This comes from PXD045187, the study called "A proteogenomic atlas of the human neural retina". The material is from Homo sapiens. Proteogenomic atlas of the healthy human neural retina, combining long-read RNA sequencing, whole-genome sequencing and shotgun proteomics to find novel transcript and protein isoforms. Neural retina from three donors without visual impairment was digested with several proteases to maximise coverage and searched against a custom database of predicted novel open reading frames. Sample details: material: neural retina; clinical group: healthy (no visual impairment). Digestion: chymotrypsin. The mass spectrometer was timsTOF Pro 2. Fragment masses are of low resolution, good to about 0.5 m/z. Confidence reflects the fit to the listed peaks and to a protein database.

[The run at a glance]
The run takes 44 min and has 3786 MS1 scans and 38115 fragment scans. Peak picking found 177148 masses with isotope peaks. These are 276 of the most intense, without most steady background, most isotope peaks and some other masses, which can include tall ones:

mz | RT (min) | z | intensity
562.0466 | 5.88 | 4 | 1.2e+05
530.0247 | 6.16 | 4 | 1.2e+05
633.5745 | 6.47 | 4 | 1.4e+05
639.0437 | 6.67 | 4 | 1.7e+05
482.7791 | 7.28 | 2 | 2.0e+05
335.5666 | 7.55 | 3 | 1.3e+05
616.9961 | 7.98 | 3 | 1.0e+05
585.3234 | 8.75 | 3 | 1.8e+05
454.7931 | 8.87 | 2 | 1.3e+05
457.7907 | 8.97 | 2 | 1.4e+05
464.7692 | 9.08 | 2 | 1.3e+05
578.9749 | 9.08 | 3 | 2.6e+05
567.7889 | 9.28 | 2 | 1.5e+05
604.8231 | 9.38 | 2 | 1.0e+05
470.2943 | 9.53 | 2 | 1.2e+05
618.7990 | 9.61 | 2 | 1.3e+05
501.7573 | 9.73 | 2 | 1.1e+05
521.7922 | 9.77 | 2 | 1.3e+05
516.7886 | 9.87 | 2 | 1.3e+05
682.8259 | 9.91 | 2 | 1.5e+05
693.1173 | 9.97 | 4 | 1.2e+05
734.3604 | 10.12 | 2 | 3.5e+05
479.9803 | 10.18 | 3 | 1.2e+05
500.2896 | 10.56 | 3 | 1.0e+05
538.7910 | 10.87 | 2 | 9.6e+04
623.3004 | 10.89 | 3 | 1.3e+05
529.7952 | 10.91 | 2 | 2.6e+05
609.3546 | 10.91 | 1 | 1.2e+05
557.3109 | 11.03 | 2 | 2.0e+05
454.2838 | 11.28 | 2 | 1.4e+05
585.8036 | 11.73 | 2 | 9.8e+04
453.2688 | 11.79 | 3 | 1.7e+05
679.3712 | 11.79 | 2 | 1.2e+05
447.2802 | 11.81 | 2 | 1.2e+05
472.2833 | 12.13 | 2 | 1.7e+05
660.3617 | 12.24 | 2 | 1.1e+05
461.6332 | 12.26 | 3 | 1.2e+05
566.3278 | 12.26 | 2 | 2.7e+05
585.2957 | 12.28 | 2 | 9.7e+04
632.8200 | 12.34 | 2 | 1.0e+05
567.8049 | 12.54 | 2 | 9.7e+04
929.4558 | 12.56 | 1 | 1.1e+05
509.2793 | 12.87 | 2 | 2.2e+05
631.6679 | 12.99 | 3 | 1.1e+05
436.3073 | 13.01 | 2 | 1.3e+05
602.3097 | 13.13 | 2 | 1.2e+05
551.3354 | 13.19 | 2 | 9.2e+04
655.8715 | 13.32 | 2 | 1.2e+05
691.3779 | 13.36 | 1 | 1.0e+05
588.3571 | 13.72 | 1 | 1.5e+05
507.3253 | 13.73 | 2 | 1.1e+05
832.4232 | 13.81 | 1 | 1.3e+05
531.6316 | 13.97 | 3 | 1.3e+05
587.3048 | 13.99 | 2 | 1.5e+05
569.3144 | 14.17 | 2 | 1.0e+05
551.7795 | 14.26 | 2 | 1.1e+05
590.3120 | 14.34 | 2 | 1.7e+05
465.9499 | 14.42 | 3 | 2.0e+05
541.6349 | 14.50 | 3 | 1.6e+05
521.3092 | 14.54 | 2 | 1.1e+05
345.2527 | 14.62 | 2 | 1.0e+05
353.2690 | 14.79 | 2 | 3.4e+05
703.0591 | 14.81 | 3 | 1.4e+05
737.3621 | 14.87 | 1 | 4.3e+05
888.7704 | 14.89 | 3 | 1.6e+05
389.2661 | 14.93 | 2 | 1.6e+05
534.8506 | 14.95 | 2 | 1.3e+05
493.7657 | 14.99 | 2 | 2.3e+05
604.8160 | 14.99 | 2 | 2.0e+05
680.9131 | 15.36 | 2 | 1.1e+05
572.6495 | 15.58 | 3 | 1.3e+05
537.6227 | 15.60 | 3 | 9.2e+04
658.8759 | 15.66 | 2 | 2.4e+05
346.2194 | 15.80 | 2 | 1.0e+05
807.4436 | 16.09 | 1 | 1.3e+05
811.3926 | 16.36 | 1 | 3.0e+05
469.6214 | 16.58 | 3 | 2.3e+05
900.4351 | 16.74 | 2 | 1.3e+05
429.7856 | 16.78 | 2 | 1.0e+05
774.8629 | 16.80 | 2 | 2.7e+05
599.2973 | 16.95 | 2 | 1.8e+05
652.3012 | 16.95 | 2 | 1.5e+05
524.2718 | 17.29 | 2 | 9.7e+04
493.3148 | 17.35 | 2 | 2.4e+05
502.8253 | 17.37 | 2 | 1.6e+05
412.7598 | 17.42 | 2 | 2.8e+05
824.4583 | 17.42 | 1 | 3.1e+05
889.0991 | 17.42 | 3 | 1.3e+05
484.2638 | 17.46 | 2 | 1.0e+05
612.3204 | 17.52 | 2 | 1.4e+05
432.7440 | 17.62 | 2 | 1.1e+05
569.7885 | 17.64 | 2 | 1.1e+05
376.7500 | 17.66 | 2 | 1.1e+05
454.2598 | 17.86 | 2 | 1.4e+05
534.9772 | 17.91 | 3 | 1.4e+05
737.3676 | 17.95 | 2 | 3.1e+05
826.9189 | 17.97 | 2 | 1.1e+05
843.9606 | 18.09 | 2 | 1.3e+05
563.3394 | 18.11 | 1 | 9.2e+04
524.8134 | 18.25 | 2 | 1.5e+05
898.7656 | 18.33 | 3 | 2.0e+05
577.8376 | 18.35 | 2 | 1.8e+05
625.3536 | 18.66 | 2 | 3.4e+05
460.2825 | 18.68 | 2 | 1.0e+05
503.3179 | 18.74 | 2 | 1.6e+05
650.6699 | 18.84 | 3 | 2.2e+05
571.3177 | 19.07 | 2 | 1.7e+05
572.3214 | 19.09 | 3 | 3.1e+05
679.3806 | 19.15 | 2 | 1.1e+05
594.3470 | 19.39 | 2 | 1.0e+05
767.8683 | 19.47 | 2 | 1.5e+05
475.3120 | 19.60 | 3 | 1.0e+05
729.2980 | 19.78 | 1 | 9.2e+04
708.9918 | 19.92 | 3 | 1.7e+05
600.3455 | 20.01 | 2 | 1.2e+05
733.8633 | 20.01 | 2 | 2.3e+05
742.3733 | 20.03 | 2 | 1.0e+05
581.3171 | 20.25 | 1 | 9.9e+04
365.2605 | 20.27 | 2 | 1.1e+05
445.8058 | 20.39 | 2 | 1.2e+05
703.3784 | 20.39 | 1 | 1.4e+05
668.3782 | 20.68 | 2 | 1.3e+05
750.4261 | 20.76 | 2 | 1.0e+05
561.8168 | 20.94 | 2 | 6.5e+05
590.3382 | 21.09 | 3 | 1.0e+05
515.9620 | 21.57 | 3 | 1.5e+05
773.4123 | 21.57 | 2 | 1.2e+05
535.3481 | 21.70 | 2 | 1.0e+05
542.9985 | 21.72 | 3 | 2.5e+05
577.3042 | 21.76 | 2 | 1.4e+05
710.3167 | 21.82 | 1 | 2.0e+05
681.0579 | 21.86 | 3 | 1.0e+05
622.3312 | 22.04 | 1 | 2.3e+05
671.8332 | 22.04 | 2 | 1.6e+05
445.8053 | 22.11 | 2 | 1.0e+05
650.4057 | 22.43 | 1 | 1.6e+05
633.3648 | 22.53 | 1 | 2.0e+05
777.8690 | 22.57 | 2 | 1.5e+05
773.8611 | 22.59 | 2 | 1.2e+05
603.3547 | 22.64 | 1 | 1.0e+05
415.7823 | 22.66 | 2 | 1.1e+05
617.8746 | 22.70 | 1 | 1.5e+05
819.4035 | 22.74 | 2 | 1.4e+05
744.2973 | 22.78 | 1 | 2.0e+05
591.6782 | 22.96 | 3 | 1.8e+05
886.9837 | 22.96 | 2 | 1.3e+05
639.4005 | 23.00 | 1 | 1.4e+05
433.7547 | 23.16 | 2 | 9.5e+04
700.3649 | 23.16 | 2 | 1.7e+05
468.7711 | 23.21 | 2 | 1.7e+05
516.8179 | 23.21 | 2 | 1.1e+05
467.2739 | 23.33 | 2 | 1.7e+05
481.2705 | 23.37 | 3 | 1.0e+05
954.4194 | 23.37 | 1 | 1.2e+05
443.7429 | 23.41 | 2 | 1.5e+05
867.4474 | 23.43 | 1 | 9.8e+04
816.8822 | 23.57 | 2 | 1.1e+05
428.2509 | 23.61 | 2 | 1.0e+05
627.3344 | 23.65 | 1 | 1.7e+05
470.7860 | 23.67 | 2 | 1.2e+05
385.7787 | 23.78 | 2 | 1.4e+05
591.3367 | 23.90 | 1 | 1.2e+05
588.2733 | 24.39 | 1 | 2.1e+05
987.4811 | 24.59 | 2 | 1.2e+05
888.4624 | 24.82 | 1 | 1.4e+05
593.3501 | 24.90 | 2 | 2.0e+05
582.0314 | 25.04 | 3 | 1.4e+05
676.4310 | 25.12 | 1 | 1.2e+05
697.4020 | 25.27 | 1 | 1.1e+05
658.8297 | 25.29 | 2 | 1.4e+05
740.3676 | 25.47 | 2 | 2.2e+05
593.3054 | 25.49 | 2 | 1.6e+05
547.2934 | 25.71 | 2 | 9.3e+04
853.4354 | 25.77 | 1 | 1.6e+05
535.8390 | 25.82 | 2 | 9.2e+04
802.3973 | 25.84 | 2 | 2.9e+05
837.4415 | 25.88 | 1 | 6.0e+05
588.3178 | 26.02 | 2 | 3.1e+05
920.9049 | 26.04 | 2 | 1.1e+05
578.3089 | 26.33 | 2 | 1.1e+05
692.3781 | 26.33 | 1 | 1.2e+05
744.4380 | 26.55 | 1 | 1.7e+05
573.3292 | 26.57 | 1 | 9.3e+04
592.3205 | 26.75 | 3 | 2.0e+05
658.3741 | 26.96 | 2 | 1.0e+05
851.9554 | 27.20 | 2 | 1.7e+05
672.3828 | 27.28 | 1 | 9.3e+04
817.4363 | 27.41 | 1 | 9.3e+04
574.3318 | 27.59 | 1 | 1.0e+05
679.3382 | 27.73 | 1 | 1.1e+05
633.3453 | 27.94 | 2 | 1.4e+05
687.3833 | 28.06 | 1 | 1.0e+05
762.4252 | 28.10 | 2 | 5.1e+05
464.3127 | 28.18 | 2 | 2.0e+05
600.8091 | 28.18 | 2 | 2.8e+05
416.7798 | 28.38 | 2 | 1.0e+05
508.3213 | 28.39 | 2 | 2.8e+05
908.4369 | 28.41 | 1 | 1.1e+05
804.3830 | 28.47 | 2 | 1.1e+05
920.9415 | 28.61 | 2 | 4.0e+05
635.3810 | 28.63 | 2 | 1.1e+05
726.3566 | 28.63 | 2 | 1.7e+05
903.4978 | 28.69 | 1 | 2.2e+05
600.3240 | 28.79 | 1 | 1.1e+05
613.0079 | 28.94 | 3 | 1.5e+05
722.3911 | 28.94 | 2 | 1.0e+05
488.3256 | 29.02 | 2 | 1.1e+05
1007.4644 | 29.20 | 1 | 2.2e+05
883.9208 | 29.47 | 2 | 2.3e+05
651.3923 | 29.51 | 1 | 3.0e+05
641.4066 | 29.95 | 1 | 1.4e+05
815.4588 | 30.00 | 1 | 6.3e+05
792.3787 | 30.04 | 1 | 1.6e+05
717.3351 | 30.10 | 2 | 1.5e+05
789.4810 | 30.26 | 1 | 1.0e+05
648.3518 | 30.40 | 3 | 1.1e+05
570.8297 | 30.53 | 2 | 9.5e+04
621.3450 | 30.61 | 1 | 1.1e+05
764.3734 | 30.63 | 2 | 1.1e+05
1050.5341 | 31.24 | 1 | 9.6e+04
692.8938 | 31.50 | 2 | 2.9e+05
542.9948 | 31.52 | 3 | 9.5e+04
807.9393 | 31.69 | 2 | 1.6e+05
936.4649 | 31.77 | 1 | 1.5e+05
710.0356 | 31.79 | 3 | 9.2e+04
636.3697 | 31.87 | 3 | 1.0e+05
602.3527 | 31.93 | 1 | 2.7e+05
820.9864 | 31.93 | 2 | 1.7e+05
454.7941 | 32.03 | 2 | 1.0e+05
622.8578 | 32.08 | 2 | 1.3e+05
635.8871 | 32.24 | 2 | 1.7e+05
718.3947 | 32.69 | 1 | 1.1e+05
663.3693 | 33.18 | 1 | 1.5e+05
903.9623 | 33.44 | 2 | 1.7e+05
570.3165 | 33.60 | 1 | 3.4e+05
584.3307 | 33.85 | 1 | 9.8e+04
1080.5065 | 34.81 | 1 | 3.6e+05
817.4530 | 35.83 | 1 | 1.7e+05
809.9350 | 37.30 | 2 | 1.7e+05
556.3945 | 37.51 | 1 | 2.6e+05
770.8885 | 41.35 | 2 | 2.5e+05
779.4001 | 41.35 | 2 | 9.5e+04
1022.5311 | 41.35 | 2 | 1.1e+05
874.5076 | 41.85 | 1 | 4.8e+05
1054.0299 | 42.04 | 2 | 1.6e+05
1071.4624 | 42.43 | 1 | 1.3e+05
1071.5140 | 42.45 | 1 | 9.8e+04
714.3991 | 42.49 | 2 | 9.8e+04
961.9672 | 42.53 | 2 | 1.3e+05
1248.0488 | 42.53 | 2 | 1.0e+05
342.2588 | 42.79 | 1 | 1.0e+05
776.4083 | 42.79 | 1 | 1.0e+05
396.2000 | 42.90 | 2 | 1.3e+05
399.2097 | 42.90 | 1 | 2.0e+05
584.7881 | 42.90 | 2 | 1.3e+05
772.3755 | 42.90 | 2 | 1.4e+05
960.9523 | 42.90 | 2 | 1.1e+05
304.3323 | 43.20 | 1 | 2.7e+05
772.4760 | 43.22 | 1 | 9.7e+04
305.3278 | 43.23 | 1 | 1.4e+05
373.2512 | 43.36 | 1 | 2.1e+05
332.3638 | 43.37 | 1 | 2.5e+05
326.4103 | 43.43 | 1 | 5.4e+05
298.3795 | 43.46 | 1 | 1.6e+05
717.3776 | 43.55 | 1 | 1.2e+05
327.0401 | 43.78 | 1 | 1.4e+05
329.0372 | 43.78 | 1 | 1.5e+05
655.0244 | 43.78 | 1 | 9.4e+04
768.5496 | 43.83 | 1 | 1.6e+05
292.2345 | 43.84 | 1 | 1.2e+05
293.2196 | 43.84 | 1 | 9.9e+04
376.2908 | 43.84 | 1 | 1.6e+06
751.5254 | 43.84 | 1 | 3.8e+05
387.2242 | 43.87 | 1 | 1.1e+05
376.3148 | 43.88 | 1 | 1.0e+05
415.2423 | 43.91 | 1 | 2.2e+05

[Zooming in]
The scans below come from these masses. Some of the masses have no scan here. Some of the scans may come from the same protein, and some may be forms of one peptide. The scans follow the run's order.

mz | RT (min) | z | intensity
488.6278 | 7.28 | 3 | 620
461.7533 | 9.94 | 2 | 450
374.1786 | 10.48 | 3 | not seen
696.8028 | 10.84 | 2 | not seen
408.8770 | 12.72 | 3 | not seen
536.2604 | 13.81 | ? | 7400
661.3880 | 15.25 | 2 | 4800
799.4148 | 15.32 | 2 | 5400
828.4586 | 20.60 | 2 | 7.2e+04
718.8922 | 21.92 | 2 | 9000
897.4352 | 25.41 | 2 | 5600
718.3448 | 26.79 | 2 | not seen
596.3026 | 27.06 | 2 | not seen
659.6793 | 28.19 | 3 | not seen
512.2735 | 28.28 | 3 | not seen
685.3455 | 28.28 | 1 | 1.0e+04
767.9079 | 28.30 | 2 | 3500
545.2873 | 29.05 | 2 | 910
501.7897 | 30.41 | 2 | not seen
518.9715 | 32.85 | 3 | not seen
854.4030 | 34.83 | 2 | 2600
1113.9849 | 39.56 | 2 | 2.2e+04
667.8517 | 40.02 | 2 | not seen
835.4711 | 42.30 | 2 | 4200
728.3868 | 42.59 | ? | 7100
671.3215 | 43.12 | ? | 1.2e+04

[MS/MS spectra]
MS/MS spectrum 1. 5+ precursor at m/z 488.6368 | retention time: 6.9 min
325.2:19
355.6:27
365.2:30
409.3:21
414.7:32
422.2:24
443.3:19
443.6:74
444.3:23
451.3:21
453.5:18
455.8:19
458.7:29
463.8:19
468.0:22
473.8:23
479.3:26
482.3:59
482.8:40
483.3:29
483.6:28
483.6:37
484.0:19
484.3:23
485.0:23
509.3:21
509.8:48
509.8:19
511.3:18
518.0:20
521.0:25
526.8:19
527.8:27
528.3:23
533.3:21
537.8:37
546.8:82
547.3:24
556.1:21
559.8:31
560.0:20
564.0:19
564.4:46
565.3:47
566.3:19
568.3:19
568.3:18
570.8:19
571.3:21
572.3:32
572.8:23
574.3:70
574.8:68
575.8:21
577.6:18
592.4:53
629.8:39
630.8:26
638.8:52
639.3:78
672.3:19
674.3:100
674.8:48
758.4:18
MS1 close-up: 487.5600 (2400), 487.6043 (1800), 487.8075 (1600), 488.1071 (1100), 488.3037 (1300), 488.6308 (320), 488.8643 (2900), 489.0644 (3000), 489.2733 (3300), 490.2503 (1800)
Peaks accounted for:
b(14)++	674.3
First choice: AVNMAGSVSSAWVSERTGESAPVF (prob. 60%); RPTYGSSRRRDYYDRGYDR (prob. 5%)
More than one peptide fits the precursor and some of the fragments.
Protein: Usherin (USH2A, O75445), if the peptide is right

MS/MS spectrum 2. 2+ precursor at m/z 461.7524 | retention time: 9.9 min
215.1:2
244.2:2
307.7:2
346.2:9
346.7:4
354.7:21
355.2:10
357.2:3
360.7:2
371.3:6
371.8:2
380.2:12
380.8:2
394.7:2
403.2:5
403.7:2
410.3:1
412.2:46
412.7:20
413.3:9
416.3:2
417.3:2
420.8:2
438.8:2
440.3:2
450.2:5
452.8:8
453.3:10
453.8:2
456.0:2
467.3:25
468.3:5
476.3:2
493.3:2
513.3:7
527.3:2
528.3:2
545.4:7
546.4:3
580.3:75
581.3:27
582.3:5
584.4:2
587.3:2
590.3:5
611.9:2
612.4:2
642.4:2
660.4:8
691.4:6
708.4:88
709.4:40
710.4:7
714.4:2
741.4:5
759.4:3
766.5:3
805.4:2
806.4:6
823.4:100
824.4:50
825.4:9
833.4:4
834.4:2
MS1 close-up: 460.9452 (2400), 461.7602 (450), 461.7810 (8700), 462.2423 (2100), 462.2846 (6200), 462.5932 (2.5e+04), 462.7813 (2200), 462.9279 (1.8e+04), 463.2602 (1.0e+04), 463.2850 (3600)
Peaks accounted for:
y(3)	467.3
y(4)	580.3
y(5)	708.4
y(5)++	354.7
y(6)	823.4
y(6)++	412.2
b(5)	612.4
b(6)	741.4
y(3)-NH3	450.2
y(5)-NH3	691.4
y(6)-NH3	806.4
a(5)	584.4
precursor-H2O++	452.8
y(3) M+1	468.3
y(4) M+1	581.3
y(5) M+1	709.4
y(6) M+1	824.4
First choice: VDKIREY (prob. 95%)
Protein: ATP synthase peripheral stalk subunit F6, mitochondrial (ATP5PF, P18859)

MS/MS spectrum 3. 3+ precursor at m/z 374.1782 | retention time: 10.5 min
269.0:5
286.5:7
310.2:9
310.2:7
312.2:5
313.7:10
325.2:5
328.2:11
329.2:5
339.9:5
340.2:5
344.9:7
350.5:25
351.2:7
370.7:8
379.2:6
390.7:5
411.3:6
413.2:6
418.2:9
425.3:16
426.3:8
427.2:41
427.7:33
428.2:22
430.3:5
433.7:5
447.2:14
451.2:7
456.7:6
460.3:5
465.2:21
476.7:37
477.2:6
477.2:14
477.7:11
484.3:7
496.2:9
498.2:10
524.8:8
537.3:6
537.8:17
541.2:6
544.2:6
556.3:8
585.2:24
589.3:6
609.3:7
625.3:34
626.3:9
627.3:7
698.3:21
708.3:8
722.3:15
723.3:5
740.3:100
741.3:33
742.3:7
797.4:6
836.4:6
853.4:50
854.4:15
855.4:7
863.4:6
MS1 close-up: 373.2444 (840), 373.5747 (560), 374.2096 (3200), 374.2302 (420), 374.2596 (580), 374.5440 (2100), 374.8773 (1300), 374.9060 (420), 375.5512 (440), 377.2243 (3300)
Peaks accounted for:
y(3)	328.2
y(4)	465.2
y(5)	625.3
y(6)	740.3
y(6)++	370.7
y(7)	853.4
y(7)++	427.2
y(8)++	476.7
y(9)+++	350.5
b(5)	496.2
y(3)-H2O	310.2
y(4)-H2O	447.2
y(6)-H2O	722.3
y(7)-H2O++	418.2
y(5) M+1	626.3
y(6)-H2O M+1	723.3
y(6) M+1	741.3
y(7) M+1	854.4
First choice: APVLDC[Carbamidomethyl]HTAH (prob. 99%)
Protein: Elongation factor 1-alpha 1 (EEF1A1, P68104)

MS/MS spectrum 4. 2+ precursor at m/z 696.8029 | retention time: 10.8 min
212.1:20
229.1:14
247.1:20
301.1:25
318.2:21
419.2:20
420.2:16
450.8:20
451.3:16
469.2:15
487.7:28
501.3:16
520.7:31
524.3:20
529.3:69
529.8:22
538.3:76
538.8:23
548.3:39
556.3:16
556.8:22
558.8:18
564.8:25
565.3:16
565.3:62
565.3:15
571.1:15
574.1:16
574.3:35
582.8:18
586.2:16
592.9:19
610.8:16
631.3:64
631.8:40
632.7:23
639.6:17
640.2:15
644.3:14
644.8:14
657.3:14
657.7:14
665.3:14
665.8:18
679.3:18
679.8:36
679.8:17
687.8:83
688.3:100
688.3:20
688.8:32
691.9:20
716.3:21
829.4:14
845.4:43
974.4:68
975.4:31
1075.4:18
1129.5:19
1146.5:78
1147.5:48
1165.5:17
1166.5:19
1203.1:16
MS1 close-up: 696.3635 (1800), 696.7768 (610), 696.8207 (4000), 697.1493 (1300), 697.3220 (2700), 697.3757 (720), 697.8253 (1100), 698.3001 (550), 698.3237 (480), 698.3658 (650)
Peaks accounted for:
y(2)	247.1
y(3)	318.2
y(4)	419.2
y(5)	548.3
y(10)++	582.8
b(2)	229.1
b(6)	716.3
b(7)	845.4
b(8)	974.4
b(8)++	487.7
b(9)	1075.4
b(9)++	538.3
b(10)	1146.5
y(3)-NH3	301.1
b(2)-NH3	212.1
b(10)-NH3	1129.5
precursor-H2O++	687.8
b(8) M+1	975.4
b(10) M+1	1147.5
First choice: NNPKFDEETANN (prob. 99%)
Protein: Tropomodulin-2 (TMOD2, Q9NZR1)

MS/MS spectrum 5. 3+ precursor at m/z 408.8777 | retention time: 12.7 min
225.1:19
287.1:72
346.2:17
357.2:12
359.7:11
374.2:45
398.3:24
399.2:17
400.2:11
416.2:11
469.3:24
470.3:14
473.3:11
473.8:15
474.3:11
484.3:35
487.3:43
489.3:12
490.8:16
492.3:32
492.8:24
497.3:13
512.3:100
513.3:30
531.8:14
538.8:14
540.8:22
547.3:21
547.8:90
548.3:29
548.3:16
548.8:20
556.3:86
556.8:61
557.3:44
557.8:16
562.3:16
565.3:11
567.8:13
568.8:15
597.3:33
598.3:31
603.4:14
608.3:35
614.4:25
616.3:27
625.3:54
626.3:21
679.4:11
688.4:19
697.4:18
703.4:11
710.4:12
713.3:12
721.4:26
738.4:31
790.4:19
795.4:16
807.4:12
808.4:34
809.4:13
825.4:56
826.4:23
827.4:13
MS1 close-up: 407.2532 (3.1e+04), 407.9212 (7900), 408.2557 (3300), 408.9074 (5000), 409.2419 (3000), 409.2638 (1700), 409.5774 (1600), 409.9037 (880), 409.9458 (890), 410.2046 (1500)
Peaks accounted for:
y(2)	287.1
y(3)	374.2
y(4)	487.3
y(5)	616.3
y(6)	713.3
y(6)++	357.2
y(8)++	492.3
y(9)++	556.3
b(3)	398.3
b(4)	512.3
b(6)	738.4
y(4)-H2O	469.3
b(2)-NH3	225.1
b(4) M+1	513.3
First choice: IQRNPEISHM (prob. 90%); QRNPEISHML (prob. 5%)
More than one peptide fits the precursor and some of the fragments.
Protein: Ubiquilin-1 (UBQLN1, Q9UMX0)

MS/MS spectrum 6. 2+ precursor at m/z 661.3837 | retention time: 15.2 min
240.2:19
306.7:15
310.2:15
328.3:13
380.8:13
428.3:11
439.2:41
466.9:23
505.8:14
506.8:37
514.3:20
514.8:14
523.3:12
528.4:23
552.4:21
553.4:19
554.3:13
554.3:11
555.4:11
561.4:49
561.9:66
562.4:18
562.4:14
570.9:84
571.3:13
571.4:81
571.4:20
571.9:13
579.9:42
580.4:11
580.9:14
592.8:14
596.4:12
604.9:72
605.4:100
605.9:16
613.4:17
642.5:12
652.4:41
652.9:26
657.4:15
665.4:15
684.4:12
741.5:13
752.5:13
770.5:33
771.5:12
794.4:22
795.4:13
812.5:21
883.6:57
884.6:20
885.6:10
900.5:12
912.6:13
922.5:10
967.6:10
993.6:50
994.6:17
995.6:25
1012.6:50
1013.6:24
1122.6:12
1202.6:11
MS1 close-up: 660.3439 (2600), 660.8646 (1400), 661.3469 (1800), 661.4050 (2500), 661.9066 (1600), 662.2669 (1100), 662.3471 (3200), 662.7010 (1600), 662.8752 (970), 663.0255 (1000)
Peaks accounted for:
y(2)	310.2
y(3)	439.2
y(4)	552.4
y(5)	665.4
y(6)	794.4
y(7)	922.5
y(8)	993.6
y(9)++	561.4
y(10)++	604.9
b(5)	528.4
b(6)	657.4
b(7)	770.5
b(8)	883.6
b(9)	1012.6
b(9)++	506.8
b(10)++	570.9
b(7)-H2O	752.5
b(9)-NH3	995.6
b(10)-H2O	1122.6
precursor-H2O++	652.4
b(7) M+1	771.5
y(6) M+1	795.4
b(8) M+1	884.6
b(9) M+1	1013.6
First choice: ISKAKELIEKY (prob. 90%)
Protein: Acyl-CoA-binding domain-containing protein 7 (ACBD7, Q8N6N7)

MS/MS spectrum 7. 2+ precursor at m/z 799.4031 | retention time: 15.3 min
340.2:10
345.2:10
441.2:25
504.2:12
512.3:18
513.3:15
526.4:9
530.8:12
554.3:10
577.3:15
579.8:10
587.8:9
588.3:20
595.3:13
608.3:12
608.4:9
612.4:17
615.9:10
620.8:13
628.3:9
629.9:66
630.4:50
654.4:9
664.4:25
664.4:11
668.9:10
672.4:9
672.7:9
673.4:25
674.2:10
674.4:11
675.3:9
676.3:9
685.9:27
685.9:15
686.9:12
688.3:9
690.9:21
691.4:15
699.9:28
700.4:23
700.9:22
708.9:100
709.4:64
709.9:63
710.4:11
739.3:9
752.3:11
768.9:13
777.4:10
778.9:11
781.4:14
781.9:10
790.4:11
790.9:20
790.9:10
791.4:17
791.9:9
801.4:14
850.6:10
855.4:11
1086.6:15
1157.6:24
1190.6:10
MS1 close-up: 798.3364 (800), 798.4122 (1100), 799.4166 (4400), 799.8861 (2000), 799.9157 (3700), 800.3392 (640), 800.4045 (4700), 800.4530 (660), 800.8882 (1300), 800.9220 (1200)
Peaks accounted for:
y(3)	340.2
y(4)	441.2
y(5)	512.3
y(13)++	685.9
b(6)	654.4
b(10)	1086.6
b(11)	1157.6
b(12)++	629.9
b(14)++	708.9
precursor-H2O++	790.4
First choice: NLKKGLSTEDATSAY (prob. 95%)
Protein: Acyl-CoA-binding domain-containing protein 7 (ACBD7, Q8N6N7)

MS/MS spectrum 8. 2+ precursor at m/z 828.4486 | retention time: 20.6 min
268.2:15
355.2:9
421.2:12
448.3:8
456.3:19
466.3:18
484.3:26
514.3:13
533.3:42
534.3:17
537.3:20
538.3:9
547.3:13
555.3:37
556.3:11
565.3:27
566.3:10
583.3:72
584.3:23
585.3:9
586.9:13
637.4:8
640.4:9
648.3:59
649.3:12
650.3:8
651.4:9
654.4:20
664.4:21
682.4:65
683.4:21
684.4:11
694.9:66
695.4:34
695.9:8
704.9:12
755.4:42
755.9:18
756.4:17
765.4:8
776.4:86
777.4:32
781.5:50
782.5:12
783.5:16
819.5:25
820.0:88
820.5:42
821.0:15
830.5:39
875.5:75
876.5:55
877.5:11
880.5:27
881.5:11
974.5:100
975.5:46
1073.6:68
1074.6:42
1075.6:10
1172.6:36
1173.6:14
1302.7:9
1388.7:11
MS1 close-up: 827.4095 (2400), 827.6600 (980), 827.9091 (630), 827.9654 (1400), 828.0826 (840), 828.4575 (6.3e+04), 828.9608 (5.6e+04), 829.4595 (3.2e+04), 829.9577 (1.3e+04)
Peaks accounted for:
y(4)	533.3
y(5)	648.3
y(6)	776.4
y(7)	875.5
y(8)	974.5
y(9)	1073.6
y(9)++	537.3
y(10)	1172.6
y(10)++	586.9
y(11)++	651.4
y(12)	1388.7
y(12)++	694.9
b(3)	268.2
b(4)	355.2
b(5)	484.3
b(6)	583.3
b(7)	682.4
b(8)	781.5
b(9)	880.5
b(12)++	640.4
b(13)++	704.9
b(14)++	755.4
b(5)-H2O	466.3
b(6)-H2O	565.3
b(7)-H2O	664.4
a(5)	456.3
a(6)	555.3
a(7)	654.4
precursor-H2O++	819.5
y(4) M+1	534.3
b(6)-H2O M+1	566.3
b(6) M+1	584.3
y(5) M+1	649.3
b(7) M+1	683.4
y(6) M+1	777.4
b(8) M+1	782.5
b(9) M+1	881.5
y(8) M+1	975.5
y(9) M+1	1074.6
y(10) M+1	1173.6
First choice: GPISEVVVVKDRETQ (prob. 99%)
Protein: RNA-binding protein 3 (RBM3, P98179)

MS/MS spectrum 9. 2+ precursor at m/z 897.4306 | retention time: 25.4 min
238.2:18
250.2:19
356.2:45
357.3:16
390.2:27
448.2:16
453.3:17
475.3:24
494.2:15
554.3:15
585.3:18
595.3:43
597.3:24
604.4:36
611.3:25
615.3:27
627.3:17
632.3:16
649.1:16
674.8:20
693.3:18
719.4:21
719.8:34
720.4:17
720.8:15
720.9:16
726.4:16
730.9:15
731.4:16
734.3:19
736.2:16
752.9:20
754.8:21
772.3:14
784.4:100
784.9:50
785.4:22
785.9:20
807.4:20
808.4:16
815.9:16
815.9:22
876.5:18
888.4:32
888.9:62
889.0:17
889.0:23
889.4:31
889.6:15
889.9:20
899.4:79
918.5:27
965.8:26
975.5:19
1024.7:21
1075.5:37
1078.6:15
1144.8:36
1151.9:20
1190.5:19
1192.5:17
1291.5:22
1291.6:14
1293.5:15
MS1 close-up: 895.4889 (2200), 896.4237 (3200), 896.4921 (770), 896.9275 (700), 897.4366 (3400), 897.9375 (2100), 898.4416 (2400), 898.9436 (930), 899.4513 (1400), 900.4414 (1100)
Peaks accounted for:
y(4)	595.3
y(8)	1075.5
y(9)	1190.5
y(10)	1291.5
y(11)++	719.8
y(12)++	784.4
b(3)	356.2
b(5)	604.4
b(6)	719.4
y(3)-H2O	448.2
a(4)	475.3
precursor-H2O++	888.4
First choice: LLEFTDTSYEEKRY (prob. 90%)
Protein: Glutathione S-transferase Mu 3 (GSTM3, P21266)

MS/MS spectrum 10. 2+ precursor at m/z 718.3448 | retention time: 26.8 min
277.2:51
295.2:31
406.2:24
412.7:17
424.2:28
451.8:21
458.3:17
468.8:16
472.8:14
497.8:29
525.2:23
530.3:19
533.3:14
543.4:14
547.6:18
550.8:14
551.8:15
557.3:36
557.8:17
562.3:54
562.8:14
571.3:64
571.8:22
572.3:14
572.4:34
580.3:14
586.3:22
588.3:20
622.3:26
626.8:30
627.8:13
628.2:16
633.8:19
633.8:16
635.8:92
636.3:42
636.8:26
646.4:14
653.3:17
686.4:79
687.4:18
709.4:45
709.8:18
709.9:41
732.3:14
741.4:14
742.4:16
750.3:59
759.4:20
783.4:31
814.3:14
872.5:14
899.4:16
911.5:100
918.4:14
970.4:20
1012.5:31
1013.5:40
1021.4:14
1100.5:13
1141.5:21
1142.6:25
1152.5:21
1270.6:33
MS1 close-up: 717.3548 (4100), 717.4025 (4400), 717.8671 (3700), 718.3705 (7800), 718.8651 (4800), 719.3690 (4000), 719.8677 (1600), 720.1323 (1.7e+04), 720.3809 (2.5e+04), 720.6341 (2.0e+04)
Peaks accounted for:
y(2)	295.2
y(3)	424.2
y(4)	525.2
y(5)	653.3
y(6)	750.3
y(8)	1021.4
y(9)	1152.5
b(5)	571.3
b(6)	686.4
b(7)	783.4
b(8)	911.5
b(9)	1012.5
b(10)	1141.5
b(11)	1270.6
b(11)++	635.8
y(2)-H2O	277.2
y(3)-H2O	406.2
y(6)-H2O	732.3
a(5)	543.4
precursor-H2O++	709.4
b(6) M+1	687.4
First choice: GIIMRDPQTEEF (prob. 99%)
Protein: 17S U2 SnRNP complex component HTATSF1 (HTATSF1, O43719)

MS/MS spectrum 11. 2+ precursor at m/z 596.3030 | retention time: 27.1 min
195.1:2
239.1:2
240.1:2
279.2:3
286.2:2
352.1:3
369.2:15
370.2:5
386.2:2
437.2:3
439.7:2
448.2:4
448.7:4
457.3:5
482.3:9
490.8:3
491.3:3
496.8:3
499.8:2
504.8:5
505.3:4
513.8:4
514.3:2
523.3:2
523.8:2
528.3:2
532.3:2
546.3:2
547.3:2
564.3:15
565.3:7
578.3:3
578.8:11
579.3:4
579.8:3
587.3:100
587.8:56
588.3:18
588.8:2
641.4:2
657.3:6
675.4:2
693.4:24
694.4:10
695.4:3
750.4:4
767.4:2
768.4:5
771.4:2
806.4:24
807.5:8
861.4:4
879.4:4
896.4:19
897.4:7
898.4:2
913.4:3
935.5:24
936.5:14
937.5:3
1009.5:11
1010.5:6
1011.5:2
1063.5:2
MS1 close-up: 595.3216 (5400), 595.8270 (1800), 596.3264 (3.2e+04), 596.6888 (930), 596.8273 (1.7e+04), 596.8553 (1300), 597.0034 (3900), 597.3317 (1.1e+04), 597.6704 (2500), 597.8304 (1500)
Peaks accounted for:
y(2)	279.2
y(4)	564.3
y(5)	693.4
y(6)	806.4
y(7)	935.5
y(8)	1063.5
b(3)	386.2
b(7)	913.4
y(4)-H2O	546.3
y(4)-NH3	547.3
y(5)-H2O	675.4
b(2)-H2O	239.1
b(2)-NH3	240.1
b(3)-NH3	369.2
b(4)-NH3	482.3
b(6)-NH3	767.4
b(7)-NH3	896.4
b(8)-NH3	1009.5
precursor-H2O++	587.3
y(4) M+1	565.3
y(5) M+1	694.4
y(6) M+1	807.5
b(7)-NH3 M+1	897.4
y(7) M+1	936.5
b(8)-NH3 M+1	1010.5
First choice: QQELERELF (prob. 99%)
Protein: ATP synthase peripheral stalk subunit F6, mitochondrial (ATP5PF, P18859)

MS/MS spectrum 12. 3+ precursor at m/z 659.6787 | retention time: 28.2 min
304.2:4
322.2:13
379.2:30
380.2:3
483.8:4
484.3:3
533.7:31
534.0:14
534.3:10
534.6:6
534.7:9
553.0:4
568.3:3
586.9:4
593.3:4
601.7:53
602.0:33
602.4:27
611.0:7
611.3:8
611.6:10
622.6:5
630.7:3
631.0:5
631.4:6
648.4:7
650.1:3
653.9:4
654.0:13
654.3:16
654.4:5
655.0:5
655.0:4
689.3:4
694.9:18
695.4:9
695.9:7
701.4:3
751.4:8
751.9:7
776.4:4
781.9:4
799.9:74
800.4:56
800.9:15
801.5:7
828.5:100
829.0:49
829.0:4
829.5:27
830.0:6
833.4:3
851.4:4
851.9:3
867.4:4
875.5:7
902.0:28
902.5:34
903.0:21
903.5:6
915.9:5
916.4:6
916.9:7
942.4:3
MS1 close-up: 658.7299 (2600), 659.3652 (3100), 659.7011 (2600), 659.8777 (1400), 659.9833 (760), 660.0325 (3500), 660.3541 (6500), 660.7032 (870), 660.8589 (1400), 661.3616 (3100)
Against scan 8, this peptide measures about 321.13 Da heavier. Shared peaks include scan 8's y(5), y(6), y(7), y(10)++ and y(12)++.
Peaks accounted for:
y(5)	648.4
y(6)	776.4
y(7)	875.5
y(10)++	586.9
y(12)++	694.9
y(13)++	751.4
y(14)++	799.9
y(14)+++	534.0
y(15)++	828.5
y(16)++	902.0
b(3)	322.2
b(4)	379.2
b(12)++	601.7
b(17)+++	611.3
b(3)-H2O	304.2
precursor-H2O+++	654.0
b(4) M+1	380.2
First choice: SSFGPISEVVVVKDRETQ (prob. 99%)
Protein: RNA-binding protein 3 (RBM3, P98179)

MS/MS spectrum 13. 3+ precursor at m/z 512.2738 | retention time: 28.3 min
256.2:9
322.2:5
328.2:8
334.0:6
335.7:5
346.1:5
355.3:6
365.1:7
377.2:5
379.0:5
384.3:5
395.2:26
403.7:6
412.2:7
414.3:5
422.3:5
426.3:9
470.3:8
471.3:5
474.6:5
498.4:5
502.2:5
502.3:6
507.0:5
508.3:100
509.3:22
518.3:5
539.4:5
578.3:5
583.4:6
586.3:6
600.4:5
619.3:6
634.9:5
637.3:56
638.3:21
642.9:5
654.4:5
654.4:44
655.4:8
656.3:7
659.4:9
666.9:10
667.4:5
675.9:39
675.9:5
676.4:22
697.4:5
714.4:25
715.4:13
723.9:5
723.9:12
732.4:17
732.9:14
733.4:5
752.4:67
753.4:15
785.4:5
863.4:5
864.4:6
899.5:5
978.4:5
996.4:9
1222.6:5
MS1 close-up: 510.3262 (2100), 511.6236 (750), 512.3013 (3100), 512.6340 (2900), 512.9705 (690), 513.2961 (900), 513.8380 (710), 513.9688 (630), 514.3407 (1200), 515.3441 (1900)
Peaks accounted for:
y(3)	395.2
y(4)	508.3
y(5)	637.3
y(6)	752.4
y(8)	996.4
y(10)	1222.6
y(11)++	675.9
y(12)++	732.4
b(4)	426.3
b(5)	539.4
b(6)	654.4
y(5)-H2O	619.3
y(7)-H2O	863.4
y(7)-NH3	864.4
y(8)-H2O	978.4
y(11)-H2O++	666.9
y(4) M+1	509.3
y(5) M+1	638.3
b(6) M+1	655.4
y(6) M+1	753.4
First choice: ALKLLDEDEIRGY (prob. 99%)
Protein: 17S U2 SnRNP complex component HTATSF1 (HTATSF1, O43719)

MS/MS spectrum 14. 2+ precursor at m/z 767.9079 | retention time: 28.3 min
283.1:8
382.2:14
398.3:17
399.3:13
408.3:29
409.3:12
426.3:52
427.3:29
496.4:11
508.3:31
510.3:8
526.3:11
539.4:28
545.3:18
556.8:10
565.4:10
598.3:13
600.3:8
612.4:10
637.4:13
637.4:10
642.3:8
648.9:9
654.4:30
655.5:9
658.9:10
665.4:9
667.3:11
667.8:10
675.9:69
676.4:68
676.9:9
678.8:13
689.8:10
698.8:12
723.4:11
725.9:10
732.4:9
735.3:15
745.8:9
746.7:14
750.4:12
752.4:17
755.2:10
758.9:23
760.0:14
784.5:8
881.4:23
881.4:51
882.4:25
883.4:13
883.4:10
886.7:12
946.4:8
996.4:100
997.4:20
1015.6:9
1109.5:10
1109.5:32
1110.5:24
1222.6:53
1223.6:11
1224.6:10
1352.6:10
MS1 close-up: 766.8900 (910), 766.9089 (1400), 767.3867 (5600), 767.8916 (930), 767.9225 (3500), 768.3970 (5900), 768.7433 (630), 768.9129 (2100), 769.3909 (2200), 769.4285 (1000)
Same neutral mass as scan 13, at another charge and at about the same time. The peaks in common include that scan's b(6), y(4), y(5), y(6), y(8), y(10), y(11)++ and y(12)++.
Peaks accounted for:
y(4)	508.3
y(5)	637.4
y(6)	752.4
y(7)	881.4
y(8)	996.4
y(9)	1109.5
y(10)	1222.6
y(11)++	675.9
y(12)++	732.4
b(4)	426.3
b(5)	539.4
b(6)	654.4
b(4)-H2O	408.3
a(4)	398.3
precursor-H2O++	758.9
b(6) M+1	655.5
y(7) M+1	882.4
y(8) M+1	997.4
y(9) M+1	1110.5
y(10) M+1	1223.6
First choice: ALKLLDEDEIRGY (prob. 99%)
Protein: 17S U2 SnRNP complex component HTATSF1 (HTATSF1, O43719)

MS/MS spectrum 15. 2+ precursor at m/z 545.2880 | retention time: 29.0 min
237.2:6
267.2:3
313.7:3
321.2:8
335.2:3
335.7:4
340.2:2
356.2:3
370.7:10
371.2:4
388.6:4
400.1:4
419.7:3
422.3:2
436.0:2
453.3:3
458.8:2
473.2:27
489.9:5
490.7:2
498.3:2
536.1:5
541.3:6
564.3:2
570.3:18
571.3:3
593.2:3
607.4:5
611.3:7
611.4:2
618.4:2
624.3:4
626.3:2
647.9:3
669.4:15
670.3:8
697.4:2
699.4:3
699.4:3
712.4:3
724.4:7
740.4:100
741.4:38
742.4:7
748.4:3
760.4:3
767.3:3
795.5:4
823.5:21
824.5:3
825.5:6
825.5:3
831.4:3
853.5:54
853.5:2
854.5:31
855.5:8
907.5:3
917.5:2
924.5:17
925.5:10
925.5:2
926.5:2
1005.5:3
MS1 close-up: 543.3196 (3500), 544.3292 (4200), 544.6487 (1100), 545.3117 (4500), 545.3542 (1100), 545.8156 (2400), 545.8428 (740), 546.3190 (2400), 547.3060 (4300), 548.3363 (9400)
Peaks accounted for:
y(2)	237.2
b(4)	473.2
b(5)	570.3
b(6)	669.4
b(7)	740.4
b(7)++	370.7
b(8)	853.5
b(9)	924.5
b(3)-H2O	340.2
b(9)-NH3	907.5
a(7)	712.4
a(8)	825.5
b(5) M+1	571.3
b(6) M+1	670.3
b(7) M+1	741.4
b(9) M+1	925.5
First choice: RSNDPVAIAF (prob. 99%)
Protein: Tropomodulin-2 (TMOD2, Q9NZR1)

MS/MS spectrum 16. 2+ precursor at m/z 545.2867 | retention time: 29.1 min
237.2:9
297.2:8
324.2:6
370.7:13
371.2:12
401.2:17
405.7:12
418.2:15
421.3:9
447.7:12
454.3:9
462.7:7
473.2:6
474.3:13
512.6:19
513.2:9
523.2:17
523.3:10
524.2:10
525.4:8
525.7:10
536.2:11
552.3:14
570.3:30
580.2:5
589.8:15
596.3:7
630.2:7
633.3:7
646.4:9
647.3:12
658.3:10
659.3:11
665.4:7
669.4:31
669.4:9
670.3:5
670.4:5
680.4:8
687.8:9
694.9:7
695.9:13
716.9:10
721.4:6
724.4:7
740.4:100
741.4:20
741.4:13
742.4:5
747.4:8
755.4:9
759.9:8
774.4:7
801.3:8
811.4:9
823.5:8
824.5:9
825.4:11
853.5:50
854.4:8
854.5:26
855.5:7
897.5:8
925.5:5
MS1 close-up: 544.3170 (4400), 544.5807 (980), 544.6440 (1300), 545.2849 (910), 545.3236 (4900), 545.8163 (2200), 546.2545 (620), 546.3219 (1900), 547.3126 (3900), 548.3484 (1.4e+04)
The same precursor as scan 15 and at about the same time. Shared peaks include scan 15's b(4), b(5), b(6), b(7), b(8) and y(2).
Peaks accounted for:
y(2)	237.2
y(4)	421.3
b(4)	473.2
b(5)	570.3
b(6)	669.4
b(7)	740.4
b(8)	853.5
b(5)-H2O	552.3
precursor-H2O++	536.2
b(7) M+1	741.4
b(8) M+1	854.4
First choice: RSNDPVAIAF (prob. 99%)
Protein: Tropomodulin-2 (TMOD2, Q9NZR1)

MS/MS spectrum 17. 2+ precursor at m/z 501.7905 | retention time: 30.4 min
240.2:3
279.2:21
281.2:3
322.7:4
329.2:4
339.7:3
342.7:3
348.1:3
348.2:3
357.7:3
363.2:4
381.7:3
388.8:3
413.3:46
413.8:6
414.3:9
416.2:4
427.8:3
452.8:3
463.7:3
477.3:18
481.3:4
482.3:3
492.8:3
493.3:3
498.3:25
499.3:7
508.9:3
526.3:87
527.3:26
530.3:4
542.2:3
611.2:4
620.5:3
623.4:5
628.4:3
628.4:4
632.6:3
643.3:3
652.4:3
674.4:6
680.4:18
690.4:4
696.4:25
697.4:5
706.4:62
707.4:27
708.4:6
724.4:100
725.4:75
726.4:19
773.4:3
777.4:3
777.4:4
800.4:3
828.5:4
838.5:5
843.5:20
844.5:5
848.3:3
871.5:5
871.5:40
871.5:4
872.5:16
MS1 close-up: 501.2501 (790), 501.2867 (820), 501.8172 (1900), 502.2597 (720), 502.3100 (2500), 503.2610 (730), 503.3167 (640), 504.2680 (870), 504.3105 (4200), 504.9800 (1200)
Peaks accounted for:
y(2)	279.2
y(4)	477.3
b(3)	413.3
b(4)	526.3
b(5)	623.4
b(6)	724.4
b(7)	871.5
y(7)-H2O	828.5
b(6)-H2O	706.4
a(4)	498.3
a(6)	696.4
a(7)	843.5
b(4) M+1	527.3
First choice: RQQLPTFL (prob. 99%)
Protein: Ubiquilin-1 (UBQLN1, Q9UMX0) (or a close relative)

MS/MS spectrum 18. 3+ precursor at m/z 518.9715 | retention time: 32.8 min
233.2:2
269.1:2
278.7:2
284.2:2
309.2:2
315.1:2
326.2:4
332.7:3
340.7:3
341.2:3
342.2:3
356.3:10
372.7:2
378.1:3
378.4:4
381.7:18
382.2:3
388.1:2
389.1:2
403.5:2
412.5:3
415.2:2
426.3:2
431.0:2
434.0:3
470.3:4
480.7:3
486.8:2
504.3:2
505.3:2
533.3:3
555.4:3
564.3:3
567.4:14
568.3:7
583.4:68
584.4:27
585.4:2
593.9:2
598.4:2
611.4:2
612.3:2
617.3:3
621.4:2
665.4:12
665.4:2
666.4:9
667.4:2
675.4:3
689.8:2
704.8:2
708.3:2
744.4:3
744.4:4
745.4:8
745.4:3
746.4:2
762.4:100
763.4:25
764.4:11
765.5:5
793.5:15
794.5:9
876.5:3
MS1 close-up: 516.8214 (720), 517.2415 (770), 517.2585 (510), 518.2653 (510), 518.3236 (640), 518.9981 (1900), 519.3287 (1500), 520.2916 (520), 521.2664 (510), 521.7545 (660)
Peaks accounted for:
y(4)	564.3
y(5)	665.4
y(6)	762.4
y(6)++	381.7
y(8)++	486.8
b(3)	356.3
b(4)	470.3
b(5)	583.4
b(6)++	340.7
b(7)	793.5
y(6)-NH3	745.4
b(5) M+1	584.4
y(6) M+1	763.4
b(7) M+1	794.5
First choice: NIKNIPIPTLREF (prob. 99%)
Protein: Tropomodulin-2 (TMOD2, Q9NZR1)

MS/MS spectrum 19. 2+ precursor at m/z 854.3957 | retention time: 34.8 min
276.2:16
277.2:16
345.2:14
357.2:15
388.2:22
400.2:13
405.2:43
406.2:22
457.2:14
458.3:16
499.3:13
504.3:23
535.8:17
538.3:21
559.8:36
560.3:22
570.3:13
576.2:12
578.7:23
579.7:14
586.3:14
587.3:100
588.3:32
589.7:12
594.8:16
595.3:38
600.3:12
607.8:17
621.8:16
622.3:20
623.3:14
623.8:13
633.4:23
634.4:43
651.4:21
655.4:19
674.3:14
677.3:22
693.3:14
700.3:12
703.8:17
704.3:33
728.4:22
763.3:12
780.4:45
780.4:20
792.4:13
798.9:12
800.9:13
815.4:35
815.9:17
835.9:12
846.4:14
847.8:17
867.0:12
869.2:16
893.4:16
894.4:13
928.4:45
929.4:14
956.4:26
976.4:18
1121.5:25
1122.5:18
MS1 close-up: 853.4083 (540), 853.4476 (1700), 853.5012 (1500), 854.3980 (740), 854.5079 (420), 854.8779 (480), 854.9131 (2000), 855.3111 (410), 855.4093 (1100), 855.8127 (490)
Peaks accounted for:
y(5)	622.3
y(6)	693.3
y(7)	780.4
y(8)	893.4
y(10)	1121.5
b(4)	458.3
b(5)	587.3
b(7)	815.4
b(8)	928.4
y(2)-H2O	276.2
y(2)-NH3	277.2
y(3)-H2O	405.2
y(7)-NH3	763.3
b(5)-NH3	570.3
b(5) M+1	588.3
b(8) M+1	929.4
y(10) M+1	1122.5
First choice: TDIQEPMLSAAQEQF (prob. 90%)
Protein: Ubiquilin-1 (UBQLN1, Q9UMX0)

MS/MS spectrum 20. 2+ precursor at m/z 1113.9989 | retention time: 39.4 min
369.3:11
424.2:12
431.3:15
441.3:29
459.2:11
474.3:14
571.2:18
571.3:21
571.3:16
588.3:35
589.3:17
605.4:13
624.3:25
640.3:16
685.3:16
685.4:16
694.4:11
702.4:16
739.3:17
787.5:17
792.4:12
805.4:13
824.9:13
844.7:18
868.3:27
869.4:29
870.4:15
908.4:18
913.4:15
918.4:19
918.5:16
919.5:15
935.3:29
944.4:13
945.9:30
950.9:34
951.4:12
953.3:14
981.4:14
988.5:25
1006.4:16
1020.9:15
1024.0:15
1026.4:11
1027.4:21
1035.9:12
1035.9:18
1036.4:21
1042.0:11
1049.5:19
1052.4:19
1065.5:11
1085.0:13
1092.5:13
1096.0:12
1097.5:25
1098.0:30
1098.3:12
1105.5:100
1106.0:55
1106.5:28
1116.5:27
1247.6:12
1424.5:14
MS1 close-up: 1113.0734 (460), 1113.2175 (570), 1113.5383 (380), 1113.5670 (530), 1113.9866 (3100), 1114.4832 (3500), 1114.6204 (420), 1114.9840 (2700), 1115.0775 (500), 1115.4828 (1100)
Peaks accounted for:
y(5)	624.3
y(6)	739.3
y(7)	868.3
y(8)	981.4
y(9)	1052.4
y(12)	1424.5
y(16)++	950.9
y(18)++	1035.9
b(5)	441.3
b(6)	588.3
b(7)	702.4
b(9)	918.4
b(5)-NH3	424.2
b(6)-NH3	571.3
b(7)-NH3	685.3
precursor-H2O++	1105.5
precursor-NH3++	1106.0
b(6) M+1	589.3
First choice: VGGLNFNTDEQALEDHFSSF (prob. 99%)
Protein: RNA-binding protein 3 (RBM3, P98179)

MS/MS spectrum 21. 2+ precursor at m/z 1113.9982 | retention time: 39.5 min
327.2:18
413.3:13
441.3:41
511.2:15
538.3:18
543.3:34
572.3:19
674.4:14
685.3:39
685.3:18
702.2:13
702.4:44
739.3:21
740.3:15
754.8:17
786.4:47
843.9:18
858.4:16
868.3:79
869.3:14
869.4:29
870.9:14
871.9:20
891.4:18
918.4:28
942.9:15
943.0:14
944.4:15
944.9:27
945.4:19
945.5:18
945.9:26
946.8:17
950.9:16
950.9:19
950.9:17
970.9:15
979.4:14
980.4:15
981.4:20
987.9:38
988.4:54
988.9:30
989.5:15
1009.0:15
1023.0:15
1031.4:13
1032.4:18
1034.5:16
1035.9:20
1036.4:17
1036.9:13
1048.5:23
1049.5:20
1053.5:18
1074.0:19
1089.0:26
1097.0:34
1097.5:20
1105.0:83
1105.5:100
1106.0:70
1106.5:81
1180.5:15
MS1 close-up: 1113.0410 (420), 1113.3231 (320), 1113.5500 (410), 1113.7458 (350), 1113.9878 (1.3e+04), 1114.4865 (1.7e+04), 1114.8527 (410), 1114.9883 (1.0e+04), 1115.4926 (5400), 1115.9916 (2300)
Same precursor as scan 20 and at about the same time. Recurring here: that scan's b(5), b(7), b(9), y(6), y(7), y(8), y(16)++ and y(18)++.
Peaks accounted for:
y(6)	739.3
y(7)	868.3
y(8)	981.4
y(10)	1180.5
y(16)++	950.9
y(18)++	1035.9
b(4)	327.2
b(5)	441.3
b(7)	702.4
b(9)	918.4
b(18)++	987.9
y(9)-H2O	1034.5
b(7)-NH3	685.3
b(8)-NH3	786.4
a(5)	413.3
a(7)	674.4
precursor-H2O++	1105.5
y(7) M+1	869.3
First choice: VGGLNFNTDEQALEDHFSSF (prob. 99%)
Protein: RNA-binding protein 3 (RBM3, P98179)

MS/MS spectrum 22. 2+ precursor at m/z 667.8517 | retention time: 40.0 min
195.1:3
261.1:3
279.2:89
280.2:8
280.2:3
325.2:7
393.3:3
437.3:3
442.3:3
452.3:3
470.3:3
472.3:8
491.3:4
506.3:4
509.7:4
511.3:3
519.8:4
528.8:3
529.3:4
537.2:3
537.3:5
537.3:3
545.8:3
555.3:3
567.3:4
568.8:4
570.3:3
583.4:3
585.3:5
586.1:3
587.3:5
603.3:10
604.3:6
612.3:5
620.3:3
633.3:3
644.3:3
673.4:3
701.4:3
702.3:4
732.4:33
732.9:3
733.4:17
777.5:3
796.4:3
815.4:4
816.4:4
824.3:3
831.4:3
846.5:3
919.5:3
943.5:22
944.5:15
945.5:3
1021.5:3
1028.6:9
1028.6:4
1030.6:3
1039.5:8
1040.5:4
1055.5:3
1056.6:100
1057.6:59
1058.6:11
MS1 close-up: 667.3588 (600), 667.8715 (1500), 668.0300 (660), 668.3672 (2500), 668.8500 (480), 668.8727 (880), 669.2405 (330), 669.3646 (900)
Peaks accounted for:
y(2)	279.2
y(4)	506.3
y(5)	603.3
b(4)	470.3
b(5)	585.3
b(6)	732.4
b(8)	943.5
b(8)++	472.3
b(9)	1056.6
y(2)-H2O	261.1
b(4)-H2O	452.3
b(5)-H2O	567.3
b(9)-NH3	1039.5
a(4)	442.3
a(9)	1028.6
b(8) M+1	944.5
b(9)-NH3 M+1	1040.5
b(9) M+1	1057.6
First choice: KLDLDFPNLPY (prob. 99%)
Protein: Glutathione S-transferase Mu 3 (GSTM3, P21266)

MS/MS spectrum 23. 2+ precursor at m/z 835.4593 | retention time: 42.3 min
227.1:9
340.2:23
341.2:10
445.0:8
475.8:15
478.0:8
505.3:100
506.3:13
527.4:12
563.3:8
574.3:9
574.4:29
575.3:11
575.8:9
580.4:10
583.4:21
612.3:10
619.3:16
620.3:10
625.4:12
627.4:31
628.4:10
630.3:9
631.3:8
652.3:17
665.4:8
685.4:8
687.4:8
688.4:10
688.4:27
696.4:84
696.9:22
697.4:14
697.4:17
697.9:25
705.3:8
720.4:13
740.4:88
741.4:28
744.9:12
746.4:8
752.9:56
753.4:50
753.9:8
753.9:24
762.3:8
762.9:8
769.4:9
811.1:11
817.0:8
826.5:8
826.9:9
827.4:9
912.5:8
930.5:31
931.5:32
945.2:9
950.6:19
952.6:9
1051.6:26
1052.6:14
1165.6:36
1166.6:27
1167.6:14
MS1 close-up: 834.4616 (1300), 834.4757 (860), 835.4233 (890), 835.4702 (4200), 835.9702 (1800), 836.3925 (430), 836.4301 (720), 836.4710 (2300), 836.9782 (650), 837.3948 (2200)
Peaks accounted for:
y(4)	505.3
y(5)	619.3
y(6)	720.4
y(8)	930.5
b(5)	627.4
b(6)	740.4
b(8)	950.6
b(9)	1051.6
b(10)	1165.6
b(12)++	696.4
b(13)++	752.9
y(8)-H2O	912.5
b(12)-H2O++	687.4
precursor-H2O++	826.5
y(4) M+1	506.3
b(5) M+1	628.4
b(6) M+1	741.4
b(9) M+1	1052.6
b(10) M+1	1166.6
First choice: REVIELPLTNPELF (prob. 99%)
Protein: 26S proteasome regulatory subunit 10B (PSMC6, P62333)

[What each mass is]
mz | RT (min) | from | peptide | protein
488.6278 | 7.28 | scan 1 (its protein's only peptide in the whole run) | AVNMAGSVSSAWVSERTGESAPVF (uncertain) | USH2A, if the peptide is right (rests on one peptide)
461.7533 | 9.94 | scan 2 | VDKIREY | ATP5PF
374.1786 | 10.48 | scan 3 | APVLDC[Carbamidomethyl]HTAH | EEF1A1
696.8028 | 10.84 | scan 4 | NNPKFDEETANN | TMOD2
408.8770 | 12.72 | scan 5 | IQRNPEISHM | UBQLN1
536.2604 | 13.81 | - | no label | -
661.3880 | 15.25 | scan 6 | ISKAKELIEKY | ACBD7
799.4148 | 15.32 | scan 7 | NLKKGLSTEDATSAY | ACBD7
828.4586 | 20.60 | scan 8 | GPISEVVVVKDRETQ | RBM3
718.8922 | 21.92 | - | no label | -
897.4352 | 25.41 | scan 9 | LLEFTDTSYEEKRY | GSTM3
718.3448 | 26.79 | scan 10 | GIIMRDPQTEEF | HTATSF1
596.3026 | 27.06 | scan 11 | QQELERELF | ATP5PF
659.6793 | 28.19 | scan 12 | SSFGPISEVVVVKDRETQ | RBM3
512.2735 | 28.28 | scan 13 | ALKLLDEDEIRGY | HTATSF1
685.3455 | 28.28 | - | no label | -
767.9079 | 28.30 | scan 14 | ALKLLDEDEIRGY | HTATSF1
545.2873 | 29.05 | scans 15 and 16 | RSNDPVAIAF | TMOD2
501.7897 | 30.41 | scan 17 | RQQLPTFL | UBQLN1 (or a close relative)
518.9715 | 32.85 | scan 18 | NIKNIPIPTLREF | TMOD2
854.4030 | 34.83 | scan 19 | TDIQEPMLSAAQEQF | UBQLN1
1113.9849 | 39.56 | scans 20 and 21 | VGGLNFNTDEQALEDHFSSF | RBM3
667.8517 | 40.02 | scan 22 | KLDLDFPNLPY | GSTM3
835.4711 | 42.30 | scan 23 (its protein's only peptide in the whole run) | REVIELPLTNPELF | PSMC6 (rests on one peptide)
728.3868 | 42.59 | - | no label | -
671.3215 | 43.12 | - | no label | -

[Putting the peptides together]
- Scans 2 and 11: 2 peptides of ATP synthase peripheral stalk subunit F6, mitochondrial (ATP5PF, P18859). These scans cover residues 44-50 and 68-76 of its 108 residues.
- Scans 4, 15, 16 and 18: 3 peptides of Tropomodulin-2 (TMOD2, Q9NZR1). These scans cover residues 145-156, 206-218 and 237-246 of its 351 residues.
- Scans 5, 17 and 19: 3 peptides of Ubiquilin-1 (UBQLN1, Q9UMX0). These scans cover residues 219-228, 277-291 and 435-442 of its 589 residues. 1 of the peptides could also come from a close relative.
- Scans 6 and 7: 2 peptides of Acyl-CoA-binding domain-containing protein 7 (ACBD7, Q8N6N7). These scans cover residues 61-86 of its 88 residues.
- Scans 8, 12, 20 and 21: 3 peptides of RNA-binding protein 3 (RBM3, P98179). These scans cover residues 10-44 of its 157 residues.
- Scans 9 and 22: 2 peptides of Glutathione S-transferase Mu 3 (GSTM3, P21266). These scans cover residues 24-37 and 56-66 of its 225 residues.
- Scans 10, 13 and 14: 2 peptides of 17S U2 SnRNP complex component HTATSF1 (HTATSF1, O43719). These scans cover residues 157-168 and 197-209 of its 755 residues.